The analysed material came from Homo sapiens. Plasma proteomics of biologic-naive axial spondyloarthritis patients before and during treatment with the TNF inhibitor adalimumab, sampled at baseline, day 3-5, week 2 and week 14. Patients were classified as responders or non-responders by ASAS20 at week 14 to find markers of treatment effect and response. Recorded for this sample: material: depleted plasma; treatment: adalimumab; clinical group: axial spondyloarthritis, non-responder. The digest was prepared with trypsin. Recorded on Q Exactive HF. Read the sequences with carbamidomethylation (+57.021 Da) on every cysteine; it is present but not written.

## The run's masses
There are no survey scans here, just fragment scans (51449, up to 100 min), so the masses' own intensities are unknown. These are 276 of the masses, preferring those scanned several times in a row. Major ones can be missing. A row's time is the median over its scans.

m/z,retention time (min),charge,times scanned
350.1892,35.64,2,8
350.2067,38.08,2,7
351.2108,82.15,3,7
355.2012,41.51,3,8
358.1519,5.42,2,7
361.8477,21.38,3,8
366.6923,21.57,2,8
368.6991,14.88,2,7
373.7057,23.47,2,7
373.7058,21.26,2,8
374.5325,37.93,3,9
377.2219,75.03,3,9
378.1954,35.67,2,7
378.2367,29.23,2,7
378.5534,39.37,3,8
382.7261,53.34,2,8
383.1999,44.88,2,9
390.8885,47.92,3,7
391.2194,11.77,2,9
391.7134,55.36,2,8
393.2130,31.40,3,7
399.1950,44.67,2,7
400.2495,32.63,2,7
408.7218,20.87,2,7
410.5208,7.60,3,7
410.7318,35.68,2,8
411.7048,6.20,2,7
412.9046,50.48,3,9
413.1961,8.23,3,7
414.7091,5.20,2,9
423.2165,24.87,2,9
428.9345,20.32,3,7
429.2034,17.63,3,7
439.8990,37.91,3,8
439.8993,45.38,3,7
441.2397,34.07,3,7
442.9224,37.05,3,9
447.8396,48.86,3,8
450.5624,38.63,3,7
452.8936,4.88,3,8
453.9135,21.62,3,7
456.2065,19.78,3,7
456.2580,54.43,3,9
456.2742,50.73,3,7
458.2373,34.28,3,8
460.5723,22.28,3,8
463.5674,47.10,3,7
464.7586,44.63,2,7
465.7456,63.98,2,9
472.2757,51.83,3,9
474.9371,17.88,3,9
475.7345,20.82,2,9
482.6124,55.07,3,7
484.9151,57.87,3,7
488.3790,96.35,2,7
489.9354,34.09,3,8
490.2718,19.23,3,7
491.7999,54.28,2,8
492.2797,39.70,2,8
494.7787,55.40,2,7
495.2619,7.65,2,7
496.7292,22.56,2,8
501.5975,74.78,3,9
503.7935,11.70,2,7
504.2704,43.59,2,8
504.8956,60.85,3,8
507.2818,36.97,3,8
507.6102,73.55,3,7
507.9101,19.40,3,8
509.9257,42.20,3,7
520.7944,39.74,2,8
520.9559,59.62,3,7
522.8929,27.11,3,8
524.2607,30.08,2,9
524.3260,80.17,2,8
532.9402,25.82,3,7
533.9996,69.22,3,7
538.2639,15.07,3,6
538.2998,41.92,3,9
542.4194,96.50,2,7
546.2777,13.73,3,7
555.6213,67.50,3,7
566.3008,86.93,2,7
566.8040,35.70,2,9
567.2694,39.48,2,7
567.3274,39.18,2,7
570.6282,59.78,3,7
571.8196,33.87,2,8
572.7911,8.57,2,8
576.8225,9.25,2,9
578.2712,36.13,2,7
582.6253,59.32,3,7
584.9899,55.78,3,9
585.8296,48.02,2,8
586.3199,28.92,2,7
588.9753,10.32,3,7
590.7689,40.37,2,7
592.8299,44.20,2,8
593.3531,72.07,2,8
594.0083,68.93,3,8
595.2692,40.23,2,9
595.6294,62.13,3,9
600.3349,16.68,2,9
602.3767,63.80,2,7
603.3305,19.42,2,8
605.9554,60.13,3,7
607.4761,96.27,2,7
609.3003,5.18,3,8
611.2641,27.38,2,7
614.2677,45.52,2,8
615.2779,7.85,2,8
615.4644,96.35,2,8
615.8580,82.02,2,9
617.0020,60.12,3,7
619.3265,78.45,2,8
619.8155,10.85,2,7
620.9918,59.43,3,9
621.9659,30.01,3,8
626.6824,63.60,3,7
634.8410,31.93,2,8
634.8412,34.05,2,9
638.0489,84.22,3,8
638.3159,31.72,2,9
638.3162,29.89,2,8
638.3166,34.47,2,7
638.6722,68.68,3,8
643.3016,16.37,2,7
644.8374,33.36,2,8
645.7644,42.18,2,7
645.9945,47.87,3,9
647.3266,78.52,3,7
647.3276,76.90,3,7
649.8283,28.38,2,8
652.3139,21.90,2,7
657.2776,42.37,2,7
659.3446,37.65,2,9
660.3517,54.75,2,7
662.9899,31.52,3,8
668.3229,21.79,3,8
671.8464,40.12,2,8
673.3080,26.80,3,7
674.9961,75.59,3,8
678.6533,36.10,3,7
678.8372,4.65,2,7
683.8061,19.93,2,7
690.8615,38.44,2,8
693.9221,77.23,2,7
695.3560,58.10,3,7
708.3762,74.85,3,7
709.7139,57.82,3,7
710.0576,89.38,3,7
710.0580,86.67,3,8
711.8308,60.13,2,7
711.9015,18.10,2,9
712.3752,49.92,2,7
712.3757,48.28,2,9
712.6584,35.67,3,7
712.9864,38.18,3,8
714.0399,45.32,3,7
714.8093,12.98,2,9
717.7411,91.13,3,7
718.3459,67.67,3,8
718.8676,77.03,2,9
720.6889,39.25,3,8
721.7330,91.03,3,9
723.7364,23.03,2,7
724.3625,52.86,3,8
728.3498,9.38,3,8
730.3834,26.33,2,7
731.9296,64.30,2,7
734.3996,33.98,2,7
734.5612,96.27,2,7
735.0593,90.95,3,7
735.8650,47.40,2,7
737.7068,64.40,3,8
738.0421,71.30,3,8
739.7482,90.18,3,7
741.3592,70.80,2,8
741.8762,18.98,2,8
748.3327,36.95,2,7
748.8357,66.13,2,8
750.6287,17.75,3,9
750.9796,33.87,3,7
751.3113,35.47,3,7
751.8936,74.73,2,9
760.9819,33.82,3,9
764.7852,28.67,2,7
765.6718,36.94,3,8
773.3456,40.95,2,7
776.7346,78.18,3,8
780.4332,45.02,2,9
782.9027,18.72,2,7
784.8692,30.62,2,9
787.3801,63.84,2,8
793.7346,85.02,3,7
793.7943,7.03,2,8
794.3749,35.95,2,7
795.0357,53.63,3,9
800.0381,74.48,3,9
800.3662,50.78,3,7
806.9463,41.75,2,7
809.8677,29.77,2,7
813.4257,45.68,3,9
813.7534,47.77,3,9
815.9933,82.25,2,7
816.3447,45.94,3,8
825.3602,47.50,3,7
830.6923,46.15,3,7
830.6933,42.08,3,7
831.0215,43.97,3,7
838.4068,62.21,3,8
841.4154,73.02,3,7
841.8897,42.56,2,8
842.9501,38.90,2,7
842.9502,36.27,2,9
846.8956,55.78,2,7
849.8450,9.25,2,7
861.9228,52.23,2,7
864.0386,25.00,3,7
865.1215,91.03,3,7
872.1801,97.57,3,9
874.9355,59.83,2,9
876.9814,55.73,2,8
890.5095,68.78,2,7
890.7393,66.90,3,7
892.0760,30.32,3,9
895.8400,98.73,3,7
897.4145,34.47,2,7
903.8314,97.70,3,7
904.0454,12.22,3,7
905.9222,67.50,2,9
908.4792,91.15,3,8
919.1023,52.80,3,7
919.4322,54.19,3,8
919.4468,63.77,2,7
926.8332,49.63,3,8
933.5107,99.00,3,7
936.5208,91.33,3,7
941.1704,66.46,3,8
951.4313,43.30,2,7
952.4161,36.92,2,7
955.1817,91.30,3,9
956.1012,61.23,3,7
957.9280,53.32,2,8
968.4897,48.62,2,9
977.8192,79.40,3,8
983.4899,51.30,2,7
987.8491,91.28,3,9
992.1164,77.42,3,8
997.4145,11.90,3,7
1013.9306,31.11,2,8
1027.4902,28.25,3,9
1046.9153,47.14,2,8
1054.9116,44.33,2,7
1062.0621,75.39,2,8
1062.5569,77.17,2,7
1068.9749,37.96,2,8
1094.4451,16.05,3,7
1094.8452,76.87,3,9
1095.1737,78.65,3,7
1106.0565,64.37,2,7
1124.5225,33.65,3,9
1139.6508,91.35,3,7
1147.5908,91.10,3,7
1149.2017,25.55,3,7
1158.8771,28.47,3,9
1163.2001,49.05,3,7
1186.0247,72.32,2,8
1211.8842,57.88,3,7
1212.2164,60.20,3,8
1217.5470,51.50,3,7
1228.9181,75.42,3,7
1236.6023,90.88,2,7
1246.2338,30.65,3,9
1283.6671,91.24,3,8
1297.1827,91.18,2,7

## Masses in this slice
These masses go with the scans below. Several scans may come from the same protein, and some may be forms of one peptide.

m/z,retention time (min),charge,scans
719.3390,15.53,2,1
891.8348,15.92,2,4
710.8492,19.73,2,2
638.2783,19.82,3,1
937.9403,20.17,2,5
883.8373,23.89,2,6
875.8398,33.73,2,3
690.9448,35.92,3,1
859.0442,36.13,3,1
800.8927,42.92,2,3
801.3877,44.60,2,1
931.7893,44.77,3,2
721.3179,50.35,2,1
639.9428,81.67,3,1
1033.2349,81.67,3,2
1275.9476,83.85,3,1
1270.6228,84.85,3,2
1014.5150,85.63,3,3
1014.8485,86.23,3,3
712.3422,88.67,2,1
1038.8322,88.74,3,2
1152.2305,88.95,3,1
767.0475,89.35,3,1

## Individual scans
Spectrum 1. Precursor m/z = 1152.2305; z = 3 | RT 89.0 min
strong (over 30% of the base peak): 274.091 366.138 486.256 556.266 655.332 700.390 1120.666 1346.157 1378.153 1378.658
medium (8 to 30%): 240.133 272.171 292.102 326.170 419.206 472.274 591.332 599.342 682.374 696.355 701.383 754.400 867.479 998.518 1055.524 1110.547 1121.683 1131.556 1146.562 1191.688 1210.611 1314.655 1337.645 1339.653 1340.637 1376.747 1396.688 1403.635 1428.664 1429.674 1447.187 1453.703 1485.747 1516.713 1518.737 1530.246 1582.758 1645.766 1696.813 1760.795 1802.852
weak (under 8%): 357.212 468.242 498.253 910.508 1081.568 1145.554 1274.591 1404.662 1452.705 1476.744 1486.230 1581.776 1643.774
Peptide candidates:
* VEKELTPEVLQEWLDELEEM(+15.99)MLVVHM(+15.99)PR (0.85)
* VEKELTPEVLQEWLDELEEMM(+15.99)LVVHM(+15.99)PR (0.05)
Too few site-determining ions to place the modification firmly.
Source protein: Antithrombin-III (SERPINC1, P01008)
Fragment ions (first sequence): y2 (272.171), internal-PEV (326.170), b3 (357.212), y3 (419.206), b4-H2O (468.242), internal-KELT (472.274), b4 (486.256), y4 (556.266), y5-CH4SO (591.332), b5 (599.342), y5 (655.332), b6-H2O (682.374), internal-PEVLQE (696.355), b6 (700.390), y6 (754.400), y7 (867.479), y8 (998.518), y9 (1145.554), prec-NH3(3+) (1146.562), y10 (1274.591), y22-CH4SO(2+) (1346.157), y22(2+) (1378.153), y22(2+) M+1 (1378.658), y11 (1403.635), y23(2+) (1428.664), y12 (1516.713), b25(2+) (1518.737), y13-CH4SO (1581.776), y13 (1645.766), y14 (1760.795)

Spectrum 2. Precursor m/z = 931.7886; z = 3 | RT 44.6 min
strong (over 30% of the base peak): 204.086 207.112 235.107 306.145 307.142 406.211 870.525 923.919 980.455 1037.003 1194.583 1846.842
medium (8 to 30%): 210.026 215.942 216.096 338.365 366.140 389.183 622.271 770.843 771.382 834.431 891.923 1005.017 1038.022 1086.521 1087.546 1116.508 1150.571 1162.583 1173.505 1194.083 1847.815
Peptide candidates:
* YAATSQVLLPSKDVM(+15.99)Q(+0.98)GTDEHVVCK (0.90)
Source protein: Immunoglobulin heavy constant mu (IGHM, P01871)
Fragment ions: a2 (207.112), internal-SQ (216.096), b2 (235.107), b3 (306.145), y2 (307.142), b4-H2O (389.183), y3 (406.211), b6 (622.271), y6 (771.382), b8 (834.431), y16-CH4SO(2+) (891.923), y16(2+) (923.919), y17(2+) (980.455), y18(2+) (1037.003), y19(2+) (1086.521), y20(2+) (1150.571), y10 (1173.505), y21(2+) (1194.083), b22(2+) (1194.583), y16 (1846.842)

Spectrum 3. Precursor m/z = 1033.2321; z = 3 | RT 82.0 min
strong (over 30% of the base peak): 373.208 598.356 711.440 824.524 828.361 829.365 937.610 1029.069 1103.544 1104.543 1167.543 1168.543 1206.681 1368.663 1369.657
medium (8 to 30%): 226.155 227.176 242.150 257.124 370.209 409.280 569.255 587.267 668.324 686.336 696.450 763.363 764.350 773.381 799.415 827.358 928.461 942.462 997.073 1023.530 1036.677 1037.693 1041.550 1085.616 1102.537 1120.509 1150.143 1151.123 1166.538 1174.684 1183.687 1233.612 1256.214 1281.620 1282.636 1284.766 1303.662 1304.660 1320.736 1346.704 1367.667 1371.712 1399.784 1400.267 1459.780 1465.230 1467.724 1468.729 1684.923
Peptide candidates:
* VAEGTQ(+0.98)VLELPFKGDDITM(+15.99)VLILPKPEK (0.98)
Source protein: Antithrombin-III (SERPINC1, P01008)
Fragment ions: internal-PK (226.155), internal-LI (227.176), y4-H2O(2+) (242.150), y3 (373.208), b6-H2O (569.255), b6 (587.267), y5 (598.356), b7-H2O (668.324), b7 (686.336), y6 (711.440), b8 (799.415), y7 (824.524), b9 (928.461), y8 (937.610), y18-CH4SO(2+) (997.073), b10-H2O (1023.530), y18(2+) (1029.069), y9 (1036.677), b10 (1041.550), y19(2+) (1085.616), y20(2+) (1150.143), y21-CH4SO(2+) (1174.684), y21(2+) (1206.681), y22(2+) (1256.214), y11 (1284.766), y23(2+) (1320.736), y25(2+) (1399.784), y15 (1684.923)

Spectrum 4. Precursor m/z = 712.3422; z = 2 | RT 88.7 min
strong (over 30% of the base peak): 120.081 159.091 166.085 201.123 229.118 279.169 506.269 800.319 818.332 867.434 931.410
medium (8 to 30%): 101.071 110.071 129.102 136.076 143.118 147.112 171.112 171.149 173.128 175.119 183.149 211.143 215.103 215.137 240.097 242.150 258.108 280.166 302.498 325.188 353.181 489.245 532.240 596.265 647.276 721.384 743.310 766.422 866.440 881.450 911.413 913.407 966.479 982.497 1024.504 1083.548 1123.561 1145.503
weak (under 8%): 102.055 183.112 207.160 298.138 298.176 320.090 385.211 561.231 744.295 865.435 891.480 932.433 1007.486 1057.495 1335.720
Peptide candidates:
* EQLQDM(+15.99)GLVDLF (0.85)
Source protein: Antithrombin-III (SERPINC1, P01008)
Fragment ions: Q immonium (101.071), a1 (102.055), F immonium (120.081), y1 (166.085), b2-H2O (240.097), b2 (258.108), y2 (279.169), internal-DM(+15.99)G (320.090), b3-H2O (353.181), b5-H2O (596.265), b6-H2O (743.310), b6-NH3 (744.295), b7-H2O (800.319), b7 (818.332), b8-H2O (913.407), b8 (931.410), b9-CH4SO (966.479), b10 (1145.503)

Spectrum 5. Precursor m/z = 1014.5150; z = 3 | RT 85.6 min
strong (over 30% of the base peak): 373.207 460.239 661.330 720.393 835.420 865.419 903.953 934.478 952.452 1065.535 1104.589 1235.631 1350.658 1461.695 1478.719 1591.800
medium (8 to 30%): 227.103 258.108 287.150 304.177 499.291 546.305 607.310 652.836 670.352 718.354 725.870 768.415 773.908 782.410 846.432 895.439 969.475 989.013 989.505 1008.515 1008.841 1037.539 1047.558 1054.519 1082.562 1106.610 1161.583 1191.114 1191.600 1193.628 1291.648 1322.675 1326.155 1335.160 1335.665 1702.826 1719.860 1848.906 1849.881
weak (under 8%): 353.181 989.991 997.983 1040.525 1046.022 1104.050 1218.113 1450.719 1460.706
Peptide candidates:
* FRIEDGFSLKEQLQDMGLVDLFSPEK (0.99)
Source protein: Antithrombin-III (SERPINC1, P01008)
Fragment ions: internal-PE (227.103), internal-EQ (258.108), b2-NH3 (287.150), b2 (304.177), y3 (373.207), y4 (460.239), b4 (546.305), y5 (607.310), b11-H2O(2+) (652.836), b5 (661.330), b6 (718.354), y6 (720.393), b12(2+) (725.870), b13(2+) (782.410), y7 (835.420), b14(2+) (846.432), b7 (865.419), b15-NH3(2+) (895.439), b15(2+) (903.953), y8 (934.478), b8 (952.452), b16(2+) (969.475), y17(2+) (989.013), b17(2+) (997.983), prec-H2O(3+) (1008.515), prec-NH3(3+) (1008.841), a9 (1037.539), b18-NH3(2+) (1046.022), y9 (1047.558), b18(2+) (1054.519), b9 (1065.535), b19(2+) (1104.050), y10 (1104.589), b20(2+) (1161.583), y21(2+) (1191.114), b10 (1193.628), b21(2+) (1218.113), y11 (1235.631), b22(2+) (1291.648), b11 (1322.675), b23-H2O(2+) (1326.155), b23(2+) (1335.160), b23(2+) M+1 (1335.665), y12 (1350.658), b12 (1450.719), y13-H2O (1460.706), y13-NH3 (1461.695), y13 (1478.719), y14 (1591.800), y15-NH3 (1702.826), y15 (1719.860), y16 (1848.906)

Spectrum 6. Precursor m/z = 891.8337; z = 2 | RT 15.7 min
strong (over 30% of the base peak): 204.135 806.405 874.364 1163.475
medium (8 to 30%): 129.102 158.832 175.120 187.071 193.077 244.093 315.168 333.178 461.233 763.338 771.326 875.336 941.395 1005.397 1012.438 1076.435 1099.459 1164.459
Peptide candidates:
* ADGESCSASM(+15.99)M(+15.99)YQEGK (0.99)
Source protein: Antithrombin-III (SERPINC1, P01008)
Fragment ions: y1-H2O (129.102), b2 (187.071), y2 (204.135), b3 (244.093), y3-H2O (315.168), y3 (333.178), y4 (461.233), y6 (771.326), y8-CH4SO (941.395), y8 (1005.397), y9-CH4SO (1012.438), y9 (1076.435), y10 (1163.475)

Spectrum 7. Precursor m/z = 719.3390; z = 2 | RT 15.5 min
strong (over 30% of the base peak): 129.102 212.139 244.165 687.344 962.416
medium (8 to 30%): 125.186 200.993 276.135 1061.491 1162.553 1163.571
Peptide candidates:
* KM(+15.99)TVTDQ(+0.98)VNCPK (0.65)
* KM(+15.99)TVTDQVN(+0.98)CPK (0.20)
Too few site-determining ions to place the modification firmly.
Source protein: Apolipoprotein D (APOD, P05090)
Fragment ions (first sequence): y1-H2O (129.102), b2-CH4SO (212.139), y2 (244.165), b2 (276.135), prec-CH4SO(2+) (687.344), y8 (962.416), y9 (1061.491), y10 (1162.553)

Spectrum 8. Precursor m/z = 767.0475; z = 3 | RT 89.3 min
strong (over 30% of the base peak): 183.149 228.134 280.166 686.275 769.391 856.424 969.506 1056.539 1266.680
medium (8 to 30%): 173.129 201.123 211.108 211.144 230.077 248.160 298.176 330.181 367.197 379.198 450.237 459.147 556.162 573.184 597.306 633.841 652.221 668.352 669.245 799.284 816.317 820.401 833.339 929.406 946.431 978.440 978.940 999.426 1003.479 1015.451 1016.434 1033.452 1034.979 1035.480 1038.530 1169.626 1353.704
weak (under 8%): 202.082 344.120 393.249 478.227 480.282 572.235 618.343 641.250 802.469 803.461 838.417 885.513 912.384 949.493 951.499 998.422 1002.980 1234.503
Peptide candidates:
* NDNDNIFLSPLSISTAFAMTK (0.99)
Source protein: Antithrombin-III (SERPINC1, P01008)
Fragment ions: internal-LS-CO (173.129), internal-PL-CO (183.149), internal-LS (201.123), a2 (202.082), internal-PL (211.144), internal-NI (228.134), b2 (230.077), y2 (248.160), internal-LSP-H2O (280.166), internal-LSP (298.176), b3 (344.120), y3 (379.198), y4 (450.237), b4 (459.147), b5-NH3 (556.162), b5 (573.184), y5 (597.306), y12(2+) (633.841), b6-NH3 (669.245), b6 (686.275), y7 (769.391), b7-NH3 (816.317), b7 (833.339), y8-H2O (838.417), y8 (856.424), b8-NH3 (929.406), b8 (946.431), y9-H2O (951.499), y9 (969.506), b9-H2O (1015.451), b9-NH3 (1016.434), b9 (1033.452), y10-H2O (1038.530), y10 (1056.539), y11 (1169.626), y12 (1266.680), y13 (1353.704)

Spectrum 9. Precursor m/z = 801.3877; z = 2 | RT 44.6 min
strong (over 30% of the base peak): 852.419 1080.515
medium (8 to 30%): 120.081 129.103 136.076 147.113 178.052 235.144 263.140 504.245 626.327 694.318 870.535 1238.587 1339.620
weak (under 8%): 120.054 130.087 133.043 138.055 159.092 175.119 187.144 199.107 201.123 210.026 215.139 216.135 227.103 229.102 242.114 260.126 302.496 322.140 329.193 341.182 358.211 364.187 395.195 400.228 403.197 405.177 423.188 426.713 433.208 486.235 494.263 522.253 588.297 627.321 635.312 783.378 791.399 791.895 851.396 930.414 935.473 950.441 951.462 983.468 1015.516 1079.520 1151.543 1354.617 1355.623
Peptide candidates:
* YVTSAPMPEPQ(+0.98)APGR (0.98)
Source protein: Immunoglobulin heavy constant mu (IGHM, P01871) (or a close relative)
Fragment ions: Y immonium (136.076), y1 (175.119), internal-PE-CO (199.107), internal-VT (201.123), internal-PE (227.103), internal-PM (229.102), a2 (235.144), internal-TSA-H2O (242.114), internal-TSA (260.126), b2 (263.140), y3 (329.193), b3 (364.187), internal-PQ(+0.98)AP (395.195), y4 (400.228), y8(2+) (426.713), b4-H2O (433.208), a5 (494.263), b5-H2O (504.245), b5 (522.253), y6 (626.327), y8 (852.419), y9 (983.468), y10 (1080.515), y11 (1151.543), y12 (1238.587), y13 (1339.620)

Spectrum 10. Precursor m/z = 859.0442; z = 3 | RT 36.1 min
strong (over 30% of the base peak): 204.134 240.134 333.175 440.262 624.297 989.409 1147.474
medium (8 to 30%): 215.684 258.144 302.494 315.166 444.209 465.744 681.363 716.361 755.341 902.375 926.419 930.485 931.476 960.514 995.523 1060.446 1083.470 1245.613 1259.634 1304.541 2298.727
Peptide candidates:
* KELFYKADGESCSASM(+15.99)MYQEGK (0.90)
* KELFYKADGESCSASMM(+15.99)YQEGK (0.10)
Too few site-determining ions to place the modification firmly.
Source protein: Antithrombin-III (SERPINC1, P01008)
Fragment ions (first sequence): y2 (204.134), b2-H2O (240.134), b2 (258.144), y3-H2O (315.166), y3 (333.175), y4-NH3 (444.209), y5 (624.297), b5 (681.363), y6 (755.341), y7 (902.375), y8 (989.409), b8 (995.523), y9 (1060.446), y10 (1147.474)

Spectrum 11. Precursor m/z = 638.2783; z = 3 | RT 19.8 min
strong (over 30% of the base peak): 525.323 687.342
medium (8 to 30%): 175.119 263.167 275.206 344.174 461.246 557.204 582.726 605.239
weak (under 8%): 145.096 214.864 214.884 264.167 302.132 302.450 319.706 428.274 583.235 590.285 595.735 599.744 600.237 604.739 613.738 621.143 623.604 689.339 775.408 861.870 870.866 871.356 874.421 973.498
Peptide candidates:
* ATEDEGSEQKIPEATNR with a calcium ion in place of two protons (+37.947 Da); the site is not settled (0.40)
Source protein: Antithrombin-III (SERPINC1, P01008), if the peptide is right
Fragment ions: a2 (145.096), y1 (175.119), b3 (302.132), y6(2+) (344.174), y4 (461.246), b10(2+) (557.204), y5 (590.285), b11-H2O(2+) (604.739), b11-NH3(2+) (605.239), b11(2+) (613.738), y6 (687.342), y15-H2O(2+) (861.870), y15(2+) (870.866)

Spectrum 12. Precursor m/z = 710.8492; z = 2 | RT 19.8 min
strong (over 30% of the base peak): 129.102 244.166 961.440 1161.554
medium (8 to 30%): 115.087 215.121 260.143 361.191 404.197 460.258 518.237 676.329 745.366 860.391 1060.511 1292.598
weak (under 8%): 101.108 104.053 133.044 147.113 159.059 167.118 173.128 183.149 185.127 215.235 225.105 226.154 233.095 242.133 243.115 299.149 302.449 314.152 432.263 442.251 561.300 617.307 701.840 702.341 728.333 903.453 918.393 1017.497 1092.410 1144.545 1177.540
Peptide candidates:
* KMTVTDQVNCPK (0.99)
Source protein: Apolipoprotein D (APOD, P05090)
Fragment ions: a1 (101.108), M immonium (104.053), y1-H2O (129.102), C(cam) immonium (133.044), y1 (147.113), y2-H2O (226.154), internal-MT (233.095), b2-H2O (242.133), b2-NH3 (243.115), y2 (244.166), b2 (260.143), b3 (361.191), y3 (404.197), a4 (432.263), b4-H2O (442.251), b4 (460.258), y4 (518.237), b5 (561.300), y5 (617.307), b6 (676.329), prec-H2O(2+) (701.840), prec-NH3(2+) (702.341), y6-NH3 (728.333), y6 (745.366), y7 (860.391), b8 (903.453), y8 (961.440), b9 (1017.497), y9 (1060.511), y10 (1161.554), b10 (1177.540), y11 (1292.598)

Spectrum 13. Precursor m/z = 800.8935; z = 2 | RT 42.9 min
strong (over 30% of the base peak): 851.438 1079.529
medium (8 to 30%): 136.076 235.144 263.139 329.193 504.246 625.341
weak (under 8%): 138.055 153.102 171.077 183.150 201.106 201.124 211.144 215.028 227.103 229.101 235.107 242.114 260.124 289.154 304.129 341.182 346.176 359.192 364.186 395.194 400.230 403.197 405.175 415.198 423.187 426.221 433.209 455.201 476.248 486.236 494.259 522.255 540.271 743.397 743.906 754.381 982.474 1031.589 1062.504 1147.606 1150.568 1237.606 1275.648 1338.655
Relative to scan 9, the neutral mass is about 0.99 Da lighter. Recurring here: that scan's b2, b3, b5, y3 and y4. Moved by the same mass, divided by the ion's charge: scan 9's y6 to 625.341, y8 to 851.438, y8(2+) to 426.221, y9 to 982.474, y10 to 1079.529.
Peptide candidates:
* YVTSAPMPEPQAPGR (0.99)
Source protein: Immunoglobulin heavy constant mu (IGHM, P01871) (or a close relative)
Fragment ions: Y immonium (136.076), internal-PM-CO (201.106), internal-VT (201.124), internal-PE (227.103), internal-PM (229.101), a2 (235.144), internal-TSA-H2O (242.114), internal-TSA (260.124), b2 (263.139), y3 (329.193), b3-H2O (346.176), internal-VTSA (359.192), b3 (364.186), y4 (400.230), y8(2+) (426.221), b4-H2O (433.209), a5 (494.259), b5-H2O (504.246), b5 (522.255), y10(2+) (540.271), y6 (625.341), y7 (754.381), y8 (851.438), y9 (982.474), y10-NH3 (1062.504), y10 (1079.529), y11 (1150.568), y12 (1237.606), y13 (1338.655)

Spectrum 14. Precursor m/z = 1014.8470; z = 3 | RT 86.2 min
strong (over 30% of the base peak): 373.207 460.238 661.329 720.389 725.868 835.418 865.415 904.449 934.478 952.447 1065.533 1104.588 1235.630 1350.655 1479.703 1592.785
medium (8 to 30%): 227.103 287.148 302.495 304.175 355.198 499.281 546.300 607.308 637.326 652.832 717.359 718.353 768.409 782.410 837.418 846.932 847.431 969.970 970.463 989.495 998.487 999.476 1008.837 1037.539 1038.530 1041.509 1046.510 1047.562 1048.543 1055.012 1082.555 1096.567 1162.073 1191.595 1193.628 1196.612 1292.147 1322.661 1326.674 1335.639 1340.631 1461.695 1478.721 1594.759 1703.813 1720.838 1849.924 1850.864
Against scan 5, this peptide measures about 1.00 Da heavier. Shared peaks include that scan's y5, y6, y7, y8, y9, y10, y11 and y12. Moved by the same mass, divided by the ion's charge: scan 5's b14(2+) to 846.932, b15(2+) to 904.449, b16(2+) to 969.970, b17(2+) to 998.487, b18(2+) to 1055.012.
Peptide candidates:
* FRIEDGFSLKEQLQ(+0.98)DMGLVDLFSPEK (0.99)
Source protein: Antithrombin-III (SERPINC1, P01008)
Fragment ions: internal-PE (227.103), b2-NH3 (287.148), b2 (304.175), y3-H2O (355.198), y3 (373.207), y4 (460.238), b4 (546.300), y5 (607.308), b11-H2O(2+) (652.832), b5 (661.329), b12-NH3(2+) (717.359), b6 (718.353), y6 (720.389), b12(2+) (725.868), b13(2+) (782.410), y7 (835.418), a7 (837.418), b14(2+) (846.932), b14(2+) M+1 (847.431), b7 (865.415), b15(2+) (904.449), y8 (934.478), b8 (952.447), b16(2+) (969.970), b16(2+) M+1 (970.463), y17(2+) (989.495), b17(2+) (998.487), prec-H2O(3+) (1008.837), a9 (1037.539), b18-NH3(2+) (1046.510), y9 (1047.562), b18(2+) (1055.012), b9 (1065.533), y10 (1104.588), b20(2+) (1162.073), y21(2+) (1191.595), b10 (1193.628), y11 (1235.630), b22(2+) (1292.147), b11 (1322.661), b23(2+) (1335.639), y12 (1350.655), y13-H2O (1461.695), y13 (1479.703), y14 (1592.785), y15-NH3 (1703.813), y15 (1720.838)

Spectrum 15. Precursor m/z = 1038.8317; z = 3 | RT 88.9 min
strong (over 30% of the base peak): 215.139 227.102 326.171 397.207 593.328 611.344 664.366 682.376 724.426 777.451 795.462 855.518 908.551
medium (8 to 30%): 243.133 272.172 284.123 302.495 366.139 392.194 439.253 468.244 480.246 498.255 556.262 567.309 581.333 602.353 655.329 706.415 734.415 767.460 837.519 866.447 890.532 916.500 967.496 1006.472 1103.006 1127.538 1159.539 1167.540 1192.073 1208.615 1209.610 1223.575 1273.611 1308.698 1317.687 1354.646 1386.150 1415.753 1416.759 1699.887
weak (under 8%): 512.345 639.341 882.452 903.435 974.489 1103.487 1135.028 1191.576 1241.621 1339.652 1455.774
Peptide candidates:
* ELTPEVLQEWLDELEEMM(+31.99)LVVHM(+15.99)PR (0.15)
* ELTPEVLQEWLDELEEM(+31.99)MLVVHM(+15.99)PR (0.15)
* ELTPEVLQEW(+31.99)LDELEEMMLVVHM(+15.99)PR (0.05)
Too few site-determining ions to place the modification firmly.
Source protein: Antithrombin-III (SERPINC1, P01008), if the peptide is right
Fragment ions (first sequence): a2 (215.139), b2 (243.133), y2 (272.172), b3-H2O (326.171), y4 (556.262), y5 (655.329), y17(2+) (1103.006), y19-CH4SO(2+) (1191.576), y19-CH4SO(2+) M+1 (1192.073), y19(2+) (1223.575), b22-H2O(2+) (1339.652), y22(2+) (1386.150)

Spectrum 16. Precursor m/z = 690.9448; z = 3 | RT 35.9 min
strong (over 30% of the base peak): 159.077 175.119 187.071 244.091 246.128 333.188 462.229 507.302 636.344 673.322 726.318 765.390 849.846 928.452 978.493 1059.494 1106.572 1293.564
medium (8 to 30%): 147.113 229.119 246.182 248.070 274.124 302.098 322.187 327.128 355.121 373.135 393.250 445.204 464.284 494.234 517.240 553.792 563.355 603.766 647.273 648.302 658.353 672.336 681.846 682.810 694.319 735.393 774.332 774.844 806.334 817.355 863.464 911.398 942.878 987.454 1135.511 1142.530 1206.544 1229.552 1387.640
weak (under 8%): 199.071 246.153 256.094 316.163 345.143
Against scan 6, the neutral mass is about 288.16 Da heavier. The peaks in common include that scan's b2 and b3. Moved by the same mass: that scan's y6 to 1059.494 (y8 here), y8 to 1293.564 (y10 here).
Peptide candidates:
* ADGESCSASM(+15.99)MYQ(+0.98)EGKFR (0.95)
Source protein: Antithrombin-III (SERPINC1, P01008)
Fragment ions: a2 (159.077), y1 (175.119), b2 (187.071), b3 (244.091), internal-SC (248.070), internal-DGE (302.098), y2 (322.187), a4 (345.143), b4-H2O (355.121), b4 (373.135), y4 (507.302), y9(2+) (603.766), y5 (636.344), y10(2+) (647.273), y11(2+) (682.810), y12-CH4SO(2+) (694.319), y12(2+) (726.318), y6 (765.390), y13-CH4SO(2+) (774.332), y13(2+) (806.334), y14(2+) (849.846), y7 (928.452), y16(2+) (942.878), y8 (1059.494), y9-CH4SO (1142.530), y9 (1206.544), y10-CH4SO (1229.552), y10 (1293.564)

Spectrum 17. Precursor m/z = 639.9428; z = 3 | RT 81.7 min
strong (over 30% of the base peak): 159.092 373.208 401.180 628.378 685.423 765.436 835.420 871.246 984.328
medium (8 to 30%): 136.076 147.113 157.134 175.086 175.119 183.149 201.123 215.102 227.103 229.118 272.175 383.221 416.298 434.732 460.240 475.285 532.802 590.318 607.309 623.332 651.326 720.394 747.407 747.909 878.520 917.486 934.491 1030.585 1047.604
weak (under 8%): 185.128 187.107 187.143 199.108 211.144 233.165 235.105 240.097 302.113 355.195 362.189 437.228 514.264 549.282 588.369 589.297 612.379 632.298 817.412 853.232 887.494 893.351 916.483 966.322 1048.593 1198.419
Compared with scan 5, the neutral mass is about 1123.72 Da lighter. Shared peaks include scan 5's y3, y4, y5, y6, y7 and y8.
Peptide candidates:
* EQLQDM(+15.99)GLVDLFSPEK with an iron(III) ion in place of three protons (+52.911 Da) (unlocalised) (0.90)
Source protein: Antithrombin-III (SERPINC1, P01008)
Fragment ions: y1 (147.113), y3(2+) (187.107), b2-H2O (240.097), y3-H2O (355.195), y3 (373.208), y4 (460.240), y5-H2O (589.297), y5 (607.309), y6 (720.394), y7-H2O (817.412), y7 (835.420), b7-H2O (853.232), b7 (871.246), y8-H2O (916.483), y8 (934.491), b8-H2O (966.322), b8 (984.328), b10 (1198.419)

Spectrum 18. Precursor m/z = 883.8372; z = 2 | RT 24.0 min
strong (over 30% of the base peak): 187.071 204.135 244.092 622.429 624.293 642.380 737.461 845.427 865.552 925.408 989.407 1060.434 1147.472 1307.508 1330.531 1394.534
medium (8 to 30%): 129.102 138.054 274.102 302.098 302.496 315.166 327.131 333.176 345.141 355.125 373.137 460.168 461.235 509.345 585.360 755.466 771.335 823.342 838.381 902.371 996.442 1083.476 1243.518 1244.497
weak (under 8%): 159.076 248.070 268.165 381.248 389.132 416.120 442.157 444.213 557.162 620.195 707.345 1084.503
Compared with scan 6, the neutral mass is about 15.99 Da lighter. Recurring here: scan 6's b2, b3, y2, y3, y4 and y6. Shifted by that mass: that scan's y8 to 989.407, y9 to 1060.434, y10 to 1147.472.
Peptide candidates:
* ADGESCSASMM(+15.99)YQEGK (0.95)
Source protein: Antithrombin-III (SERPINC1, P01008)
Fragment ions: y1-H2O (129.102), a2 (159.076), b2 (187.071), y2 (204.135), b3 (244.092), internal-SC (248.070), internal-GES (274.102), internal-DGE (302.098), y3-H2O (315.166), y3 (333.176), a4 (345.141), b4-H2O (355.125), b4 (373.137), internal-DGES (389.132), b5-H2O (442.157), y4-NH3 (444.213), b5 (460.168), y4 (461.235), b6 (620.195), y5 (624.293), y6 (771.335), y7 (902.371), y8-CH4SO (925.408), y8 (989.407), y9-CH4SO (996.442), y9 (1060.434), y10-CH4SO (1083.476), y10 (1147.472), y11 (1307.508), y12-CH4SO (1330.531), y12 (1394.534)

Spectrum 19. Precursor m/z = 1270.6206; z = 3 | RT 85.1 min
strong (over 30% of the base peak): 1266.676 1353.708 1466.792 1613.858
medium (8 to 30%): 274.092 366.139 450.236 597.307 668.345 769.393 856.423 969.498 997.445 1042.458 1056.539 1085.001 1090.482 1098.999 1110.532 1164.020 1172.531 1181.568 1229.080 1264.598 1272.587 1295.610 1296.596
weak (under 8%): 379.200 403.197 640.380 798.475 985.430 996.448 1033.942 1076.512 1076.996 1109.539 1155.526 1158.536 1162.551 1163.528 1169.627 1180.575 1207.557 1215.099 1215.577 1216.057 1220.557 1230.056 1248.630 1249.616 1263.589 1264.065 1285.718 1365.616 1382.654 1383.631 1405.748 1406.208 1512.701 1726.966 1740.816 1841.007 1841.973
Compared with scan 8, the neutral mass is about 1510.72 Da heavier. The peaks in common include that scan's y5, y7, y8, y9, y10, y11, y12 and y13. Shifted by that mass: scan 8's b2 to 1740.816 (b15 here).
Peptide candidates:
* FATTFYQ(+0.98)HLADSKNDNDNIFLSPLSISTAFAMTK (0.95)
Source protein: Antithrombin-III (SERPINC1, P01008)
Fragment ions: y3 (379.200), b4-H2O (403.197), y4 (450.236), y5 (597.307), y6 (668.345), y7 (769.393), y8 (856.423), y9 (969.498), b17(2+) (985.430), b8 (997.445), b18-NH3(2+) (1033.942), b18(2+) (1042.458), y10 (1056.539), b19-NH3(2+) (1090.482), b19(2+) (1098.999), b9 (1110.532), b20-H2O(2+) (1163.528), b20-NH3(2+) (1164.020), y11 (1169.627), b20(2+) (1172.531), b10 (1181.568), b21-NH3(2+) (1220.557), b21(2+) (1229.080), y23-H2O(2+) (1248.630), b22-H2O(2+) (1263.589), b22-NH3(2+) (1264.065), prec-H2O(3+) (1264.598), y12 (1266.676), b22(2+) (1272.587), b11 (1296.596), y13 (1353.708), b12-H2O (1365.616), b12 (1383.631), y14 (1466.792), b27-NH3(2+) (1512.701), y15 (1613.858), y16 (1726.966), b15 (1740.816), y17 (1841.007)

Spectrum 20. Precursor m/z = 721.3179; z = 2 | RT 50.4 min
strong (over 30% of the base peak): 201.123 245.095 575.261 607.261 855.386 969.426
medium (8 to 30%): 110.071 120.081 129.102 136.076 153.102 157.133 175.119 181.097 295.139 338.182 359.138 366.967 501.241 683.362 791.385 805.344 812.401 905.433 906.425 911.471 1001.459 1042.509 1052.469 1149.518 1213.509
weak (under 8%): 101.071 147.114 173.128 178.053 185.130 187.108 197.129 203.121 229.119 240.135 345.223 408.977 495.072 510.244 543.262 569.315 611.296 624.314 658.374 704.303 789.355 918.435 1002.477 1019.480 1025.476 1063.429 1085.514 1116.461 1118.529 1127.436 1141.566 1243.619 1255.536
Peptide candidates:
* DIPM(+15.99)NPM(+15.99)CIYR (0.99)
Source protein: Antithrombin-III (SERPINC1, P01008)
Fragment ions: Y immonium (136.076), y1 (175.119), a2 (201.123), b2 (229.119), y2 (338.182), internal-PM(+15.99)N (359.138), y9-CH4SO(2+) (575.261), y9(2+) (607.261), y4 (611.296), y6-CH4SO (791.385), y6 (855.386), y7-CH4SO (905.433), y7 (969.426), y8-CH4SO (1052.469), y8 (1116.461), y9-CH4SO (1149.518), y9 (1213.509)
Probably mixed in: M(+15.99)RPSTDTITVMVENSHGLR (3+, m/z 720.69): y3 (345.223), y5 (569.315), y6 (683.362), b6 (704.303), y7 (812.401), y8 (911.471), b8 (918.435), b9 (1019.480), y9 (1042.509)

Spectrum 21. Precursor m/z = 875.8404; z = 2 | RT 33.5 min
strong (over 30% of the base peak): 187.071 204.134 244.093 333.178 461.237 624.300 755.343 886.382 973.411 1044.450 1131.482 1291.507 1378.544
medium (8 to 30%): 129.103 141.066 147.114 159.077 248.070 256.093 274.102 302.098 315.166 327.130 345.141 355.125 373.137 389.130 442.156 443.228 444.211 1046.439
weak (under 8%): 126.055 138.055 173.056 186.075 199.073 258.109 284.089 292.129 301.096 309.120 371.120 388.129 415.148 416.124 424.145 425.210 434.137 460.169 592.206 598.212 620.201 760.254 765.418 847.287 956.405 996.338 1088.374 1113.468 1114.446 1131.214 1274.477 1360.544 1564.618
Relative to scan 18, the neutral mass is about 15.99 Da lighter. Recurring here: that scan's b3, b4, b5, b6, y2, y3, y4 and y5. Shifted by that mass: scan 18's y6 to 755.343, y7 to 886.382, y8 to 973.411, y9 to 1044.450, y10 to 1131.482.
Peptide candidates:
* ADGESCSASMMYQEGK (0.99)
Source protein: Antithrombin-III (SERPINC1, P01008)
Fragment ions: y1-H2O (129.103), y1 (147.114), a2 (159.077), internal-DG (173.056), b2 (187.071), y2 (204.134), b3 (244.093), internal-SC (248.070), internal-GES-H2O (256.093), internal-QE (258.109), internal-GES (274.102), internal-DGE-H2O (284.089), internal-YQ (292.129), internal-DGE (302.098), y3-H2O (315.166), y3 (333.178), a4 (345.141), b4-H2O (355.125), b4 (373.137), internal-DGES (389.130), internal-GESC (434.137), b5-H2O (442.156), y4-H2O (443.228), y4-NH3 (444.211), b5 (460.169), y4 (461.237), a6 (592.206), b6 (620.201), y5 (624.300), y6 (755.343), b8-H2O (760.254), b9-H2O (847.287), y7 (886.382), y8 (973.411), b10 (996.338), y9 (1044.450), y10-H2O (1113.468), y10-NH3 (1114.446), y10 (1131.482), y11-NH3 (1274.477), y11 (1291.507), y12-H2O (1360.544), y12 (1378.544), y14 (1564.618)

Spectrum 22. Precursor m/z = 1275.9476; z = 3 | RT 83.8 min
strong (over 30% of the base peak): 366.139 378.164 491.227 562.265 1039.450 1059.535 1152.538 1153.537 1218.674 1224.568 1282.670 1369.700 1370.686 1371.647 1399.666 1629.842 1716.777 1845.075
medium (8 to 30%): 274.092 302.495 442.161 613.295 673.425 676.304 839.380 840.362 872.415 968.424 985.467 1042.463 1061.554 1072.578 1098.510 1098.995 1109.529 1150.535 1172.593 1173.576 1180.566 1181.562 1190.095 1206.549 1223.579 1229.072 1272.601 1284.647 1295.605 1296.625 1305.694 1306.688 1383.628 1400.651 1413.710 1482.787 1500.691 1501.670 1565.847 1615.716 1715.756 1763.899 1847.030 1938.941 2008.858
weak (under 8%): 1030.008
Peptide candidates:
* FATTFYQHLADSKNDN(+0.98)DNIFLSPLSISTAFAM(+15.99)TK (0.35)
* FATTFYQHLADSKN(+0.98)DNDNIFLSPLSISTAFAM(+15.99)TK (0.35)
* FATTFYQHLADSKNDNDN(+0.98)IFLSPLSISTAFAM(+15.99)TK (0.10)
Too few site-determining ions to place the modification firmly.
Source protein: Antithrombin-III (SERPINC1, P01008), if the peptide is right
Fragment ions (first sequence): y3-NH3 (378.164), y5 (613.295), y8 (872.415), b18(2+) (1042.463), b19(2+) (1098.995), b9 (1109.529), b10 (1180.566), b10 M+1 (1181.562), y12-CH4SO (1218.674), b21(2+) (1229.072), b22(2+) (1272.601), y12 (1282.670), b11 (1295.605), y13 (1369.700), y14 (1482.787), y15-CH4SO (1565.847), y15 (1629.842)

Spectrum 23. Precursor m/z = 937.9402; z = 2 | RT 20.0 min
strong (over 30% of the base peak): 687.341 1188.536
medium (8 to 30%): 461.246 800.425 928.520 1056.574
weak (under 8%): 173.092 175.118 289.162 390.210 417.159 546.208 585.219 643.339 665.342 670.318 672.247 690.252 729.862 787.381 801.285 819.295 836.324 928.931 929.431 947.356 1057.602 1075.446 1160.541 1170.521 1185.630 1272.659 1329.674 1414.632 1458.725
Peptide candidates:
* ATEDEGSEQKIPEATNR (0.99)
Source protein: Antithrombin-III (SERPINC1, P01008)
Fragment ions: b2 (173.092), y1 (175.118), y2 (289.162), y3 (390.210), b4 (417.159), y4 (461.246), b5 (546.208), b6-H2O (585.219), y12(2+) (665.342), y6-NH3 (670.318), b7-H2O (672.247), y6 (687.341), b7 (690.252), y13(2+) (729.862), y14(2+) (787.381), y7 (800.425), b8-H2O (801.285), b8 (819.295), y8 (928.520), prec-H2O(2+) (928.931), prec-NH3(2+) (929.431), b9 (947.356), y9 (1056.574), b10 (1075.446), a11 (1160.541), b11-H2O (1170.521), y10 (1185.630), b11 (1188.536), y11 (1272.659), y12 (1329.674), b13 (1414.632), y13 (1458.725)

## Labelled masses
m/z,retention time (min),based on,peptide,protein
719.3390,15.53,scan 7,KM(+15.99)TVTDQ(+0.98)VNCPK (site uncertain),APOD
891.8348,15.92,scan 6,ADGESCSASM(+15.99)M(+15.99)YQEGK,SERPINC1
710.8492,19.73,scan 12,KMTVTDQVNCPK,APOD
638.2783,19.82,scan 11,"ATEDEGSEQKIPEATNR, carrying a calcium ion in place of two protons (+37.947 Da) at an undetermined site (only a guess)","SERPINC1, if the peptide is right"
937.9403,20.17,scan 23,ATEDEGSEQKIPEATNR,SERPINC1
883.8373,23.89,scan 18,ADGESCSASMM(+15.99)YQEGK,SERPINC1
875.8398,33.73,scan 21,ADGESCSASMMYQEGK,SERPINC1
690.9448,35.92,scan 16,ADGESCSASM(+15.99)MYQ(+0.98)EGKFR,SERPINC1
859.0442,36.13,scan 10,KELFYKADGESCSASM(+15.99)MYQEGK (site uncertain),SERPINC1
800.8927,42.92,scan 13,YVTSAPMPEPQAPGR,IGHM (or a close relative)
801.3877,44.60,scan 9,YVTSAPMPEPQ(+0.98)APGR,IGHM (or a close relative)
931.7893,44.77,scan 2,YAATSQVLLPSKDVM(+15.99)Q(+0.98)GTDEHVVCK,IGHM
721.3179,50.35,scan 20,DIPM(+15.99)NPM(+15.99)CIYR,SERPINC1
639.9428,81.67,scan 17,EQLQDM(+15.99)GLVDLFSPEK with an iron(III) ion in place of three protons (+52.911 Da) (unlocalised),SERPINC1
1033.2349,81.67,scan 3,VAEGTQ(+0.98)VLELPFKGDDITM(+15.99)VLILPKPEK,SERPINC1
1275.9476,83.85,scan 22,FATTFYQHLADSKNDN(+0.98)DNIFLSPLSISTAFAM(+15.99)TK (only a guess),"SERPINC1, if the peptide is right"
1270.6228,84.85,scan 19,FATTFYQ(+0.98)HLADSKNDNDNIFLSPLSISTAFAMTK,SERPINC1
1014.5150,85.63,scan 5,FRIEDGFSLKEQLQDMGLVDLFSPEK,SERPINC1
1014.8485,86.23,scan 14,FRIEDGFSLKEQLQ(+0.98)DMGLVDLFSPEK,SERPINC1
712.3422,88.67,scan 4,EQLQDM(+15.99)GLVDLF,SERPINC1
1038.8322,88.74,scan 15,ELTPEVLQEWLDELEEMM(+31.99)LVVHM(+15.99)PR (only a guess),"SERPINC1, if the peptide is right"
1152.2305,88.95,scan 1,VEKELTPEVLQEWLDELEEM(+15.99)MLVVHM(+15.99)PR (site uncertain),SERPINC1
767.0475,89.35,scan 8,NDNDNIFLSPLSISTAFAMTK,SERPINC1

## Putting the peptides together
- Scans 1, 3, 4, 5, 6, 8, 10, 14, 16, 17, 18, 19, 20, 21 and 23: 12 peptides of Antithrombin-III (SERPINC1, P01008). These scans cover residues 46-56, 62-78, 90-123, 268-291, 295-322 and 327-380 of its 464 residues. Scans 11, 15 and 22 may belong here too.
- Scans 2, 9 and 13: 2 peptides of Immunoglobulin heavy constant mu (IGHM, P01871). These scans cover residues 65-89 and 377-391 of its 474 residues. 1 of the peptides could also come from a close relative.